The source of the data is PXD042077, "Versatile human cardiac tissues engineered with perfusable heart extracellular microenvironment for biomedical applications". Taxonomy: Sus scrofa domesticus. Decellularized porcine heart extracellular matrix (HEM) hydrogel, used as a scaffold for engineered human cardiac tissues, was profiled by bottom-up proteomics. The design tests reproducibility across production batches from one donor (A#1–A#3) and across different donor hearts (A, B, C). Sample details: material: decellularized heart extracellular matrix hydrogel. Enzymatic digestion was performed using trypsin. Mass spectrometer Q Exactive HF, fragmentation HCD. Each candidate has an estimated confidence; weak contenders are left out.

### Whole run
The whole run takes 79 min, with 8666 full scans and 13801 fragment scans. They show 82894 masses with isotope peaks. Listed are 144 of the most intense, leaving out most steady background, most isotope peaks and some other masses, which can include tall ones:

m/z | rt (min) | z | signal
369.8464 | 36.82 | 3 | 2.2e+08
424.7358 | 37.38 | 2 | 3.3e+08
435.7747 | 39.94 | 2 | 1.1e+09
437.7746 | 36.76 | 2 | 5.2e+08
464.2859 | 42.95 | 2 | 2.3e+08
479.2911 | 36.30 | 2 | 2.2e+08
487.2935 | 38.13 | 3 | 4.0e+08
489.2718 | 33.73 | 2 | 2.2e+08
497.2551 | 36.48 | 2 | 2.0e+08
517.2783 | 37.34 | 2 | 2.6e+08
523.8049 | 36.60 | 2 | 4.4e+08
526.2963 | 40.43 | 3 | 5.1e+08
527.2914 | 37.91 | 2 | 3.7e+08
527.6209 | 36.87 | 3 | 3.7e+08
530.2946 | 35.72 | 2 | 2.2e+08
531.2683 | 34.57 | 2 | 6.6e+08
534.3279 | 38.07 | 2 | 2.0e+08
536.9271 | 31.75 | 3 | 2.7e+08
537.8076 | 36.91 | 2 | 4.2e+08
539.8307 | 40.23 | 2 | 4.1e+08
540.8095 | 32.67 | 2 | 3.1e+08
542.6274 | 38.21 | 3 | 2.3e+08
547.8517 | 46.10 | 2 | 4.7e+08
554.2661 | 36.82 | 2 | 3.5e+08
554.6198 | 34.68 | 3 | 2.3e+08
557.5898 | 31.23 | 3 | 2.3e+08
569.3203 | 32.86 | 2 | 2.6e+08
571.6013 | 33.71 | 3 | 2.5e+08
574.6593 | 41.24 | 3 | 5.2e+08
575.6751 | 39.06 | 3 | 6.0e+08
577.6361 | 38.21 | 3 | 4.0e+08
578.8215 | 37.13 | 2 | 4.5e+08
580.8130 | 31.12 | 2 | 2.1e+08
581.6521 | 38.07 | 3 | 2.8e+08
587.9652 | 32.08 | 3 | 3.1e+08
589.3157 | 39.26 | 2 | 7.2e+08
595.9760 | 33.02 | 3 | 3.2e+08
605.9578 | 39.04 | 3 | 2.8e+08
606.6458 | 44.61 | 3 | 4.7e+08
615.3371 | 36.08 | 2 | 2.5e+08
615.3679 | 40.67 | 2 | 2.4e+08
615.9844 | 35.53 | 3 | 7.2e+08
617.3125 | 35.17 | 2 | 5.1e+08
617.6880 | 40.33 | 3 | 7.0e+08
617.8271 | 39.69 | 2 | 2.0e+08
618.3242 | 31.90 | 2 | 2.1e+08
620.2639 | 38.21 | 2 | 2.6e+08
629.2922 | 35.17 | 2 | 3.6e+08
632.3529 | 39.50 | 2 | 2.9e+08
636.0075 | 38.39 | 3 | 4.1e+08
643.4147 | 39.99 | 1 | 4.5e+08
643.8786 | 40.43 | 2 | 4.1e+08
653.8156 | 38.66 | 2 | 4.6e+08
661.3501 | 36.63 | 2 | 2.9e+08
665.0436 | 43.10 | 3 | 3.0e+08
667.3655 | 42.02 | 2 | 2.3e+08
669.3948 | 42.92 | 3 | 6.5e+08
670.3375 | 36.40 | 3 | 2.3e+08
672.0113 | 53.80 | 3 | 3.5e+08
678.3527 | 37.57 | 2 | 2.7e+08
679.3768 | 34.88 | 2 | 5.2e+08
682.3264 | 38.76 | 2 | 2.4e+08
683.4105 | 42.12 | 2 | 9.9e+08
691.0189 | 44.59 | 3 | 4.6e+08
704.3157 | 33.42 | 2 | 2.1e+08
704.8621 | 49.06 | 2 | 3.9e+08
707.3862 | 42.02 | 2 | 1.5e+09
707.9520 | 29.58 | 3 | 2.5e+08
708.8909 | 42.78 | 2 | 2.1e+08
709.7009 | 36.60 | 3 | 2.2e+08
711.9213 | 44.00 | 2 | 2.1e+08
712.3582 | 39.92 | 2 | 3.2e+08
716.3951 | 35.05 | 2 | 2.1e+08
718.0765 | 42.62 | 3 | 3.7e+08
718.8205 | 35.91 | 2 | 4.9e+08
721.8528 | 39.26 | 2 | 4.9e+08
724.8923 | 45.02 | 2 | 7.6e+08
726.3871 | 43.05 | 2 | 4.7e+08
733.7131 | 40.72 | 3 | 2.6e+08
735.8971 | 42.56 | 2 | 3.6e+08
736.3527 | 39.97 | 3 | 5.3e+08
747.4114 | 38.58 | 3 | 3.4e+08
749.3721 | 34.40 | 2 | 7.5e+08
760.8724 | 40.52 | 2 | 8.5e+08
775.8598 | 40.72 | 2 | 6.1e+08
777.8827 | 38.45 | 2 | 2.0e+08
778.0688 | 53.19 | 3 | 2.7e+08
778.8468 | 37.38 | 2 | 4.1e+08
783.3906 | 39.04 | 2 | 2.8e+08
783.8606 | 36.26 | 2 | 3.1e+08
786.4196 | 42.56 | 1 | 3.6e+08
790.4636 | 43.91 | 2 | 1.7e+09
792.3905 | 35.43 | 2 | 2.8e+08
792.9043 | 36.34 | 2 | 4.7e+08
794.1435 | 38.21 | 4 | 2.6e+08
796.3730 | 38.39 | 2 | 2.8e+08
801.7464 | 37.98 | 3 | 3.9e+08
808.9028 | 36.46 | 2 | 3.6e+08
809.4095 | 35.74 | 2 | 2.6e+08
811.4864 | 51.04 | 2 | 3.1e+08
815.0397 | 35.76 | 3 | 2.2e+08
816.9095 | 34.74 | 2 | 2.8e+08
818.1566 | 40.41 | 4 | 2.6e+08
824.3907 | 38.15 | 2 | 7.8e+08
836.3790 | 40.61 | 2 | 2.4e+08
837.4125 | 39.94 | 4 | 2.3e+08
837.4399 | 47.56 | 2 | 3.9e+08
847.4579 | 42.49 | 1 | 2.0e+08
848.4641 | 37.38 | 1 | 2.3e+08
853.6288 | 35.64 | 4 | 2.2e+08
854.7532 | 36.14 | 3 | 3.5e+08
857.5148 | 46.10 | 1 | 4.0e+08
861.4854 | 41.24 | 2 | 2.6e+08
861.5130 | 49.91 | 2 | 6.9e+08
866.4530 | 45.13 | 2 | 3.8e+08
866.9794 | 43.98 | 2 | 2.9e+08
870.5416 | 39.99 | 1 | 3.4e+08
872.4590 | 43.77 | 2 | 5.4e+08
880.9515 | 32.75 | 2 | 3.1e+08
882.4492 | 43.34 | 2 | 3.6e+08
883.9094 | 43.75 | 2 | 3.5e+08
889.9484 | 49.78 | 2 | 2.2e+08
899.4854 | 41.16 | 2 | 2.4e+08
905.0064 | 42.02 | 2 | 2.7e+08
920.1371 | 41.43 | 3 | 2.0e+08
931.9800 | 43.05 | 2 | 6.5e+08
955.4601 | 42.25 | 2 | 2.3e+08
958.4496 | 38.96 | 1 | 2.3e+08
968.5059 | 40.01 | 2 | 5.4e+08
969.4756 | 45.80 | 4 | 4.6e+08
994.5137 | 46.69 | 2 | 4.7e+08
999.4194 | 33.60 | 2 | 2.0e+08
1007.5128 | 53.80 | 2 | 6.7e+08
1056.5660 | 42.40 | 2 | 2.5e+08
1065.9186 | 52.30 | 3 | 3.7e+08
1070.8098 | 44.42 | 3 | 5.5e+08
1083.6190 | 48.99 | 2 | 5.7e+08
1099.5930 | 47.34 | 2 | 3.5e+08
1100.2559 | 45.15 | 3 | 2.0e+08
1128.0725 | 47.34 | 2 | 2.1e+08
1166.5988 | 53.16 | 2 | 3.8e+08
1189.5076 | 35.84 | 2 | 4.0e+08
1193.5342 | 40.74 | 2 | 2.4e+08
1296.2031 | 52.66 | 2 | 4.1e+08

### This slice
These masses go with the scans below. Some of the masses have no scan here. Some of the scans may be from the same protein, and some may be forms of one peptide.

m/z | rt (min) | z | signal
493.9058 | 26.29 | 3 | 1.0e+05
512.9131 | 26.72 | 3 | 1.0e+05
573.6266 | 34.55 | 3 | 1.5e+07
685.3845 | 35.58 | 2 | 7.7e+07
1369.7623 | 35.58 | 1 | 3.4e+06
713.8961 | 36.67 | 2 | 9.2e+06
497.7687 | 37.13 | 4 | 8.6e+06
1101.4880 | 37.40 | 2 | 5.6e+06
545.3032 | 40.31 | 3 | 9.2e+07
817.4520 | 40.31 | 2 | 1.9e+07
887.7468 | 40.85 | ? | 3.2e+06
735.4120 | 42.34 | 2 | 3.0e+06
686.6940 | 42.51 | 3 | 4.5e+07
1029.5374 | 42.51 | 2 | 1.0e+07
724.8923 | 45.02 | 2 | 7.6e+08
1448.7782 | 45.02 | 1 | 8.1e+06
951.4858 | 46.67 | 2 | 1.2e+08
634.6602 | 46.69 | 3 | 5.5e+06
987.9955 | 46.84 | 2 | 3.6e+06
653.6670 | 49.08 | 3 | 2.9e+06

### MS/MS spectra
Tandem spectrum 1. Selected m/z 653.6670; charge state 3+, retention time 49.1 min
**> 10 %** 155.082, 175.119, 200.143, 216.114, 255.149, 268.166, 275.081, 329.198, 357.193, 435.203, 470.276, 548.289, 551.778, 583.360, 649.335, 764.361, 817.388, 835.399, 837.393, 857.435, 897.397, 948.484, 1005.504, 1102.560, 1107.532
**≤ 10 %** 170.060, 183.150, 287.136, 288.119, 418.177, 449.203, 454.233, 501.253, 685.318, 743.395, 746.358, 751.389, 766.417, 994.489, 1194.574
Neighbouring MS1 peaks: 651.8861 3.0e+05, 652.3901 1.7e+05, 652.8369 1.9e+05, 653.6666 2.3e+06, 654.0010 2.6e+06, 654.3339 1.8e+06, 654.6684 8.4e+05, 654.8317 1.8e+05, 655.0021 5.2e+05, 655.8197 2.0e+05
Proposed peptides:
1. [+57.0215]-WLLLC[+57.0215]NPGLADTIMER: 0.75
2. other: 0.25
Protein: Alpha-1,4 glucan phosphorylase (A0A4X1V5I1), if the peptide is right
Peak labels: 835.399 is y7; 470.276 is b3; 649.335 is y5; 764.361 is y6; 357.193 is b2; 329.198 is a2; 216.114 is a1; 948.484 is y8; 583.360 is b4; 1005.504 is y9; 1102.560 is y10; 175.119 is y1; 435.203 is y3; 857.435 is b6; 548.289 is y4; 155.082 is internal PG; 551.778 is y10 2+; 268.166 is internal PGL; 817.388 is y7-H2O; 275.081 is internal C[+57.0215]N; 743.395 is b5; 418.177 is y3-NH3; 454.233 is internal PGLAD; 746.358 is y6-H2O; 287.136 is y2-NH3; 501.253 is internal LLC[+57.0215]N; 994.489 is b8-NH3; 288.119 is internal ADT

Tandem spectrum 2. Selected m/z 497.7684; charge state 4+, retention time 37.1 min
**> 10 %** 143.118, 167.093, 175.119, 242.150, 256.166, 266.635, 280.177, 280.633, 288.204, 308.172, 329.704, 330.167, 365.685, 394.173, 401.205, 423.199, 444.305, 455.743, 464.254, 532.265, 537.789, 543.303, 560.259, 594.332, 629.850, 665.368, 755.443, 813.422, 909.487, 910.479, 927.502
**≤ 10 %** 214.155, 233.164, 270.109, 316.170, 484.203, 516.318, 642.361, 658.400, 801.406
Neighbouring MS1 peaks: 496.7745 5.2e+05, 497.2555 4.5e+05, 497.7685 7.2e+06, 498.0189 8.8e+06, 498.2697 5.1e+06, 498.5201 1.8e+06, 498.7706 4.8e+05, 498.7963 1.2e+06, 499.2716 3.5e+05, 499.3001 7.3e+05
Proposed peptides:
1. [+57.0215]-HLDHVAALFPGDVDRLR: 0.60
2. H[+57.0215]LDHVAALFPGDVDRLR: 0.10
3. other: 0.30
Same sequence; the site is what is uncertain.
Protein: Alpha-1,4 glucan phosphorylase (A0A4X1V5I1), if the peptide is right
Peak labels for the first candidate: 464.254 is y8 2+; 560.259 is b4; 665.368 is y12 2+; 280.633 is b4 2+; 629.850 is y11 2+; 537.789 is y9 2+; 167.093 is a1; 365.685 is b6 2+; 423.199 is b3; 329.704 is y5 2+; 401.205 is b7 2+; 910.479 is y8-NH3; 594.332 is y10 2+; 330.167 is b5 2+; 532.265 is a4; 308.172 is b2; 175.119 is y1; 927.502 is y8; 444.305 is y3; 256.166 is internal AAL; 455.743 is y8-NH3 2+; 280.177 is a2; 242.150 is internal VAA; 288.204 is y2; 813.422 is y7-NH3; 909.487 is y8-H2O; 270.109 is internal PGD; 484.203 is internal PGDVD; 801.406 is b7; 658.400 is y5

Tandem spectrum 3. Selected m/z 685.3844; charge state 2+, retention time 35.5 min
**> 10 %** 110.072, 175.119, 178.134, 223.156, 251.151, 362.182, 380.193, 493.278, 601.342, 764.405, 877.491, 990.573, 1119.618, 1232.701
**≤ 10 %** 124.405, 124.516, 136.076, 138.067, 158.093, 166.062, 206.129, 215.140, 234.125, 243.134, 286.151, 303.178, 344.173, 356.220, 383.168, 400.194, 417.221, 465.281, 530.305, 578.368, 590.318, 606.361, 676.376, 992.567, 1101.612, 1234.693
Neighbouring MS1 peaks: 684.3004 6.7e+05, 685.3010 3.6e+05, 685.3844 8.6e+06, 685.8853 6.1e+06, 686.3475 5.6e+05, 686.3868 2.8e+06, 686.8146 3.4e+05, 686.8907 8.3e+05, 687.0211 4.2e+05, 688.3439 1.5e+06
Proposed peptides:
1. HLEIIYAINQR: 0.99
Protein: Alpha-1,4 glucan phosphorylase (A0A4X1V5I1)
Peak labels: 110.072 is imm(H); 251.151 is b2; 223.156 is a2; 1119.618 is y9; 362.182 is b3-H2O; 877.491 is y7; 764.405 is y6; 990.573 is y8; 1232.701 is y10; 380.193 is b3; 493.278 is b4; 601.342 is y5; 175.119 is y1; 243.134 is internal LE; 400.194 is y3-NH3; 606.361 is b5; 530.305 is y4; 417.221 is y3; 465.281 is a4; 356.220 is internal LEI; 676.376 is precursor-H2O 2+; 1101.612 is y9-H2O; 136.076 is imm(Y); 286.151 is y2-NH3; 578.368 is a5; 215.140 is internal LE-CO; 158.093 is y1-NH3; 303.178 is y2

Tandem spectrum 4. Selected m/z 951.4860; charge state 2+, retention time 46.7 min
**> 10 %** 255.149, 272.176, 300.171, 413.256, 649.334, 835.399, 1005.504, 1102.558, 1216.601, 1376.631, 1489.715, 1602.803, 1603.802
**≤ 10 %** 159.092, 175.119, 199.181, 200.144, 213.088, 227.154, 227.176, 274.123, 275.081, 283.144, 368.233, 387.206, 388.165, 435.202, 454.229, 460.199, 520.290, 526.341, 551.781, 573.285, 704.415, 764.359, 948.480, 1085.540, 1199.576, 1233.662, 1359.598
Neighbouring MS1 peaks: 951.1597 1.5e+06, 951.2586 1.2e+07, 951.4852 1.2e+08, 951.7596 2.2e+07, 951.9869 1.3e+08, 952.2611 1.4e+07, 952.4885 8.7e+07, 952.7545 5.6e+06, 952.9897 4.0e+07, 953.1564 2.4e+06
Proposed peptides:
1. WLLLC[+57.0215]NPGLADTIMER: 0.99
Protein: Alpha-1,4 glucan phosphorylase (A0A4X1V5I1)
Peak labels: 1102.558 is y10; 300.171 is b2; 272.176 is a2; 1376.631 is y12; 413.256 is b3; 1216.601 is y11; 649.334 is y5; 1489.715 is y13; 835.399 is y7; 1005.504 is y9; 1603.802 is y14 iso1; 1602.803 is y14; 764.359 is y6; 175.119 is y1; 948.480 is y8; 159.092 is imm(W); 227.176 is internal LL; 435.202 is y3; 551.781 is y10 2+; 275.081 is internal C[+57.0215]N; 387.206 is internal LLC[+57.0215]; 1199.576 is y11-NH3; 199.181 is internal LL-CO; 274.123 is internal LC[+57.0215]; 1085.540 is y10-NH3; 526.341 is b4; 454.229 is internal PGLAD; 1359.598 is y12-NH3; 388.165 is internal LC[+57.0215]N

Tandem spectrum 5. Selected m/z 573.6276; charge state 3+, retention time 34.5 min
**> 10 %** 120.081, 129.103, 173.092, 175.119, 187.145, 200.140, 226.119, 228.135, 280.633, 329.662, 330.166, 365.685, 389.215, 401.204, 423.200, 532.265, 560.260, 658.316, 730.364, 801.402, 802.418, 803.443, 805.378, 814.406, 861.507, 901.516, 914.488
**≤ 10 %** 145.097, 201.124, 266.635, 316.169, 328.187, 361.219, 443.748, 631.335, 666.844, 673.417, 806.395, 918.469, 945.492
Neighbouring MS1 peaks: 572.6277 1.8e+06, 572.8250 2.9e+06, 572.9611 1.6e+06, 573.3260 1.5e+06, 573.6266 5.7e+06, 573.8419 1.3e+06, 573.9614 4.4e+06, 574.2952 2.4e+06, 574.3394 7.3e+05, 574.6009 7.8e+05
Proposed peptides:
1. [+57.0215]-HLDHVAALFPGDVDR: 0.65
2. H[+57.0215]LDHVAALFPGDVDR: 0.10
3. other: 0.25
Same sequence; the site is what is uncertain.
Protein: Alpha-1,4 glucan phosphorylase (A0A4X1V5I1), if the peptide is right
Peak labels for the first candidate: 658.316 is y6; 365.685 is b6 2+; 401.204 is b7 2+; 560.260 is b4; 330.166 is b5 2+; 329.662 is y6 2+; 175.119 is y1; 801.402 is b7; 120.081 is imm(F); 389.215 is y3; 280.633 is b4 2+; 914.488 is b8; 805.378 is y7; 730.364 is b6; 423.200 is b3; 532.265 is a4; 918.469 is y8

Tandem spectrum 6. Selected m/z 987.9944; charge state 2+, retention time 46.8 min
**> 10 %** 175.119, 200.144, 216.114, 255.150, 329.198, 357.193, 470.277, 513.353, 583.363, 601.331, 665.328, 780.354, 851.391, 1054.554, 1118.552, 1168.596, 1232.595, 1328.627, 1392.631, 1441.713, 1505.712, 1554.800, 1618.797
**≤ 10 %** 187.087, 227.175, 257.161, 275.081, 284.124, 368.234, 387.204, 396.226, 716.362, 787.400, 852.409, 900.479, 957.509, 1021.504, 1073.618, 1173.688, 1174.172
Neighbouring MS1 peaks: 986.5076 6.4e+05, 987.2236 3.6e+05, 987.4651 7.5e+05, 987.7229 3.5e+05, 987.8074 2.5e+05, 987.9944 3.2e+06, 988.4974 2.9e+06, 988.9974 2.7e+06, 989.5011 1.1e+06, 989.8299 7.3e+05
Proposed peptides:
1. [+57.0215]-WLLLC[+57.0215]NPGLADTIM[+15.9949]ER: 0.70
2. other: 0.30
Protein: Alpha-1,4 glucan phosphorylase (A0A4X1V5I1), if the peptide is right
Peak labels: 329.198 is a2; 357.193 is b2; 470.277 is b3; 1054.554 is y10-CH4SO; 1118.552 is y10; 216.114 is a1; 1328.627 is y12-CH4SO; 1392.631 is y12; 1554.800 is y14-CH4SO; 1441.713 is y13-CH4SO; 1232.595 is y11; 1505.712 is y13; 1618.797 is y14; 1168.596 is y11-CH4SO; 601.331 is y5-CH4SO; 665.328 is y5; 851.391 is y7; 583.363 is b4; 175.119 is y1; 780.354 is y6; 387.204 is internal LLC[+57.0215]; 787.400 is y7-CH4SO; 1021.504 is y9; 275.081 is internal C[+57.0215]N; 900.479 is y8-CH4SO; 716.362 is y6-CH4SO; 227.175 is internal LL

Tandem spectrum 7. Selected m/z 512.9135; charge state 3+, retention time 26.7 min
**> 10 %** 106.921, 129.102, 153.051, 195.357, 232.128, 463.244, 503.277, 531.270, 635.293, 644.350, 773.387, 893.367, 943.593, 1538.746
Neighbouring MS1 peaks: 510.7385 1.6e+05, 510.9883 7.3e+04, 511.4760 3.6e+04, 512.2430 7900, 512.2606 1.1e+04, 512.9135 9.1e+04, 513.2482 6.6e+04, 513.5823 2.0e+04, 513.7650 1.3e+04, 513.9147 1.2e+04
Proposed peptides:
1. [+57.0215]-RMSVIEEGDC[+57.0215]KR: 0.25
2. RM[+57.0215]SVIEEGDC[+57.0215]KR: 0.05
3. other: 0.70
Same sequence; the site is what is uncertain.
Protein: Alpha-1,4 glucan phosphorylase (A0A4X1V5I1), if the peptide is right
Peak labels for the first candidate: 531.270 is b4; 644.350 is b5; 635.293 is y5; 893.367 is y7; 773.387 is b6; 463.244 is y3; 503.277 is a4; 232.128 is y3 2+

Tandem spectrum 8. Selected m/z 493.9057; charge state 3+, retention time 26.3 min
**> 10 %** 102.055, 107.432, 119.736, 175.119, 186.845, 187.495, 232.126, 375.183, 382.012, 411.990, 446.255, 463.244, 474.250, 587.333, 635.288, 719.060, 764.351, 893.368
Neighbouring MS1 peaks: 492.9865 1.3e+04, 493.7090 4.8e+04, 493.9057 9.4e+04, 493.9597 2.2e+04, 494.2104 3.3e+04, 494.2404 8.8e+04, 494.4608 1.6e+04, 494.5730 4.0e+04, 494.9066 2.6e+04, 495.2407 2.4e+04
Proposed peptides:
1. RMSVIEEGDC[+57.0215]KR: 0.99
Protein: Alpha-1,4 glucan phosphorylase (A0A4X1V5I1)
Peak labels: 474.250 is b4; 635.288 is y5; 446.255 is a4; 587.333 is b5; 102.055 is imm(E); 375.183 is b3; 175.119 is y1; 232.126 is y3 2+; 463.244 is y3

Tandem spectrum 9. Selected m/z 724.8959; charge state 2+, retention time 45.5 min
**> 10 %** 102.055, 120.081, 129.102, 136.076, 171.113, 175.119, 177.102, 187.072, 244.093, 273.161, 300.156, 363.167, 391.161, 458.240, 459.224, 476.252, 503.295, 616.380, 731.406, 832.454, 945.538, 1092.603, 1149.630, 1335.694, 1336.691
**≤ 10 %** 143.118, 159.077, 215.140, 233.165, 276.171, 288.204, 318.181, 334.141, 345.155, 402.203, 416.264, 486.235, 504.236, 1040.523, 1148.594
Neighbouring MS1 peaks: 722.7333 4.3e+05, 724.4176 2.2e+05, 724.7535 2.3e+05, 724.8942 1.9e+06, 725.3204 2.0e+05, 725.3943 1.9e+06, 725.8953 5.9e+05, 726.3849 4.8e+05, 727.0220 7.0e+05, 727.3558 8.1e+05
Proposed peptides:
1. IGEGFLTDLSQLR: 0.99
Protein: Alpha-1,4 glucan phosphorylase (A0A4X1V5I1)
Peak labels: 832.454 is y7; 945.538 is y8; 120.081 is imm(F); 616.380 is y5; 731.406 is y6; 171.113 is b2; 187.072 is internal GE; 244.093 is internal GEG; 175.119 is y1; 503.295 is y4; 1149.630 is y10; 1092.603 is y9; 1336.691 is y12 iso1; 391.161 is internal GEGF; 1335.694 is y12; 102.055 is imm(E); 300.156 is b3; 143.118 is a2; 318.181 is internal GFL; 159.077 is internal GE-CO; 334.141 is internal EGF; 288.204 is y2; 416.264 is y3; 486.235 is b5-H2O; 215.140 is internal LT

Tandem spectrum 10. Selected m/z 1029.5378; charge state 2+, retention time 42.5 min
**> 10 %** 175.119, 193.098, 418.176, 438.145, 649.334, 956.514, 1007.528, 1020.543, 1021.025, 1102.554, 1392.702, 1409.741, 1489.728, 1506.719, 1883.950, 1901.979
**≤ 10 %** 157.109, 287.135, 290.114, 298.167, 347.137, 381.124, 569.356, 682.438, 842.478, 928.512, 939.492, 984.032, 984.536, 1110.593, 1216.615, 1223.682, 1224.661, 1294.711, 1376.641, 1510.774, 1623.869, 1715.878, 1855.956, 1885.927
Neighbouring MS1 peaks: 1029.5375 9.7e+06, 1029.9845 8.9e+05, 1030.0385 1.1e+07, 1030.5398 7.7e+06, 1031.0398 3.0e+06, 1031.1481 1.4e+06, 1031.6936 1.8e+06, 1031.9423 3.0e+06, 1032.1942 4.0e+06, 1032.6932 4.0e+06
Relative to scan 4, the neutral mass is about 156.10 Da heavier. The peaks in common include that scan's y1, y5, y10, y11, y12 and y13. Shifted by that mass: scan 4's b3 to 569.356 (b4 here), b4 to 682.438 (b5 here).
Proposed peptides:
1. RWLLLC[+57.0215]NPGLADTIMER: 0.99
Protein: Alpha-1,4 glucan phosphorylase (A0A4X1V5I1)
Peak labels: 649.334 is y5; 1021.025 is precursor-NH3 2+; 1409.741 is b12; 175.119 is y1; 1102.554 is y10; 956.514 is b7; 1901.979 is y16; 1883.950 is b16; 418.176 is y3-NH3; 1020.543 is precursor-H2O 2+; 1489.728 is y13; 1392.702 is b12-NH3; 1376.641 is y12; 157.109 is y1-H2O; 1110.593 is b9; 939.492 is b7-NH3; 682.438 is b5; 1223.682 is b10; 1623.869 is b14; 1855.956 is a16; 842.478 is b6; 1216.615 is y11; 569.356 is b4; 1510.774 is b13; 1294.711 is b11; 1715.878 is y15; 287.135 is y2-NH3

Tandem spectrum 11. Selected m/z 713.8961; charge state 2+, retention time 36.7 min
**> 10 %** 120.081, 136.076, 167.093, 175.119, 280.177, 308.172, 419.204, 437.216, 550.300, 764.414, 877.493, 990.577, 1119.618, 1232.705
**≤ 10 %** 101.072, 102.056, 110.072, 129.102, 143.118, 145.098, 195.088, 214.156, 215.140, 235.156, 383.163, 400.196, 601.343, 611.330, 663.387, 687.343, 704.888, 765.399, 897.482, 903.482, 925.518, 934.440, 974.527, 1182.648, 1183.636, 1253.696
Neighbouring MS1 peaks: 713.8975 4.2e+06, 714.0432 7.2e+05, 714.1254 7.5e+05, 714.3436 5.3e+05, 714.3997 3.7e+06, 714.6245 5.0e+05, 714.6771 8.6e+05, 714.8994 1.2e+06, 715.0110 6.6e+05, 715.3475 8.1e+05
Compared with scan 3, the neutral mass is about 57.02 Da heavier. Shared peaks include scan 3's y1, y5, y6, y7, y8, y9 and y10. Shifted by that mass: that scan's b2 to 308.172, b3 to 437.216, b4 to 550.300, b5 to 663.387.
Proposed peptides:
1. H[+57.0215]LEIIYAINQR: 0.70
2. [+57.0215]-HLEIIYAINQR: 0.20
Same sequence; the site is what is uncertain.
Protein: Alpha-1,4 glucan phosphorylase (A0A4X1V5I1)
Peak labels for the first candidate: 167.093 is a1; 308.172 is b2; 1119.618 is y9; 280.177 is a2; 1232.705 is y10; 419.204 is b3-H2O; 990.577 is y8; 877.493 is y7; 764.414 is y6; 437.216 is b3; 175.119 is y1; 550.300 is b4; 136.076 is imm(Y); 400.196 is y3-NH3; 601.343 is y5; 110.072 is imm(H); 704.888 is precursor-H2O 2+; 897.482 is b7; 663.387 is b5; 101.072 is imm(Q); 102.056 is imm(E)

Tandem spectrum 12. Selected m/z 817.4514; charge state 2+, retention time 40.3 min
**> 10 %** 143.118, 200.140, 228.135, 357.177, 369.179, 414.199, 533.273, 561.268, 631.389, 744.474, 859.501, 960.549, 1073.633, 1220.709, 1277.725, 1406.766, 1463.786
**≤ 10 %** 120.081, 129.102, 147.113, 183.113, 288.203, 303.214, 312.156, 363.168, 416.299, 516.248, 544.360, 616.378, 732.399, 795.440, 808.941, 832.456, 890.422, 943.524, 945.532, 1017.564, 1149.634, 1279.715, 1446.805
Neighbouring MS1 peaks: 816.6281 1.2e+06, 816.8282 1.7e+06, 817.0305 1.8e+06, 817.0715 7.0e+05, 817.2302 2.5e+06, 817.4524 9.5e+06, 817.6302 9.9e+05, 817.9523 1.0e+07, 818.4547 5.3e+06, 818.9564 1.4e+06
Proposed peptides:
1. [+57.0215]-IGEGFLTDLSQLRK: 0.85
2. other: 0.15
Protein: Alpha-1,4 glucan phosphorylase (A0A4X1V5I1)
Peak labels: 143.118 is a1; 960.549 is y8; 228.135 is b2; 1073.633 is y9; 1463.786 is y13; 414.199 is b4; 1277.725 is y11; 744.474 is y6; 533.273 is a5; 357.177 is b3; 859.501 is y7; 631.389 is y5; 561.268 is b5; 1406.766 is y12; 200.140 is a2; 1220.709 is y10; 120.081 is imm(F); 544.360 is y4; 732.399 is y13 2+; 129.102 is y1-H2O; 303.214 is y2; 943.524 is y8-NH3; 890.422 is b8; 147.113 is y1; 416.299 is y3; 808.941 is precursor-NH3 2+

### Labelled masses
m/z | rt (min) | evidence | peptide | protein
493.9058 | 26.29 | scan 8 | RMSVIEEGDC[+57.0215]KR | Alpha-1,4 glucan phosphorylase (A0A4X1V5I1)
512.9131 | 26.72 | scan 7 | [+57.0215]-RMSVIEEGDC[+57.0215]KR (only a guess) | Alpha-1,4 glucan phosphorylase (A0A4X1V5I1), if the peptide is right
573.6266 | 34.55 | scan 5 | [+57.0215]-HLDHVAALFPGDVDR (uncertain) | Alpha-1,4 glucan phosphorylase (A0A4X1V5I1), if the peptide is right
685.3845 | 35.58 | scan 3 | HLEIIYAINQR | Alpha-1,4 glucan phosphorylase (A0A4X1V5I1)
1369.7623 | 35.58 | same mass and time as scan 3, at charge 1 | HLEIIYAINQR | Alpha-1,4 glucan phosphorylase (A0A4X1V5I1)
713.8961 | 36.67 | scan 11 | H[+57.0215]LEIIYAINQR (site uncertain) | Alpha-1,4 glucan phosphorylase (A0A4X1V5I1)
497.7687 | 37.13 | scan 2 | [+57.0215]-HLDHVAALFPGDVDRLR (uncertain) | Alpha-1,4 glucan phosphorylase (A0A4X1V5I1), if the peptide is right
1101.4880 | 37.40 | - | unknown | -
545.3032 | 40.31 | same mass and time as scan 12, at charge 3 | [+57.0215]-IGEGFLTDLSQLRK | Alpha-1,4 glucan phosphorylase (A0A4X1V5I1)
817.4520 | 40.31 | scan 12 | [+57.0215]-IGEGFLTDLSQLRK | Alpha-1,4 glucan phosphorylase (A0A4X1V5I1)
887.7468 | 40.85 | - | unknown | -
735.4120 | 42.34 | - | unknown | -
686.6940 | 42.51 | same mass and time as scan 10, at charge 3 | RWLLLC[+57.0215]NPGLADTIMER | Alpha-1,4 glucan phosphorylase (A0A4X1V5I1)
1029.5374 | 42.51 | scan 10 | RWLLLC[+57.0215]NPGLADTIMER | Alpha-1,4 glucan phosphorylase (A0A4X1V5I1)
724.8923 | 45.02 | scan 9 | IGEGFLTDLSQLR | Alpha-1,4 glucan phosphorylase (A0A4X1V5I1)
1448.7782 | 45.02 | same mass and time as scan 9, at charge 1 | IGEGFLTDLSQLR | Alpha-1,4 glucan phosphorylase (A0A4X1V5I1)
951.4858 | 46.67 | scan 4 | WLLLC[+57.0215]NPGLADTIMER | Alpha-1,4 glucan phosphorylase (A0A4X1V5I1)
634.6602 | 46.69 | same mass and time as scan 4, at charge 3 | WLLLC[+57.0215]NPGLADTIMER | Alpha-1,4 glucan phosphorylase (A0A4X1V5I1)
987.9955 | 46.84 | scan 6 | [+57.0215]-WLLLC[+57.0215]NPGLADTIM[+15.9949]ER (uncertain) | Alpha-1,4 glucan phosphorylase (A0A4X1V5I1), if the peptide is right
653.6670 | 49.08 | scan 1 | [+57.0215]-WLLLC[+57.0215]NPGLADTIMER (uncertain) | Alpha-1,4 glucan phosphorylase (A0A4X1V5I1), if the peptide is right

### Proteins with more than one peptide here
- Scans 3, 4, 8, 9, 10, 11 and 12: 6 peptides of Alpha-1,4 glucan phosphorylase (A0A4X1V5I1). These scans cover residues 400-410, 428-439 and 491-521 of its 843 residues. Scans 1, 2, 5, 6 and 7 may belong here too.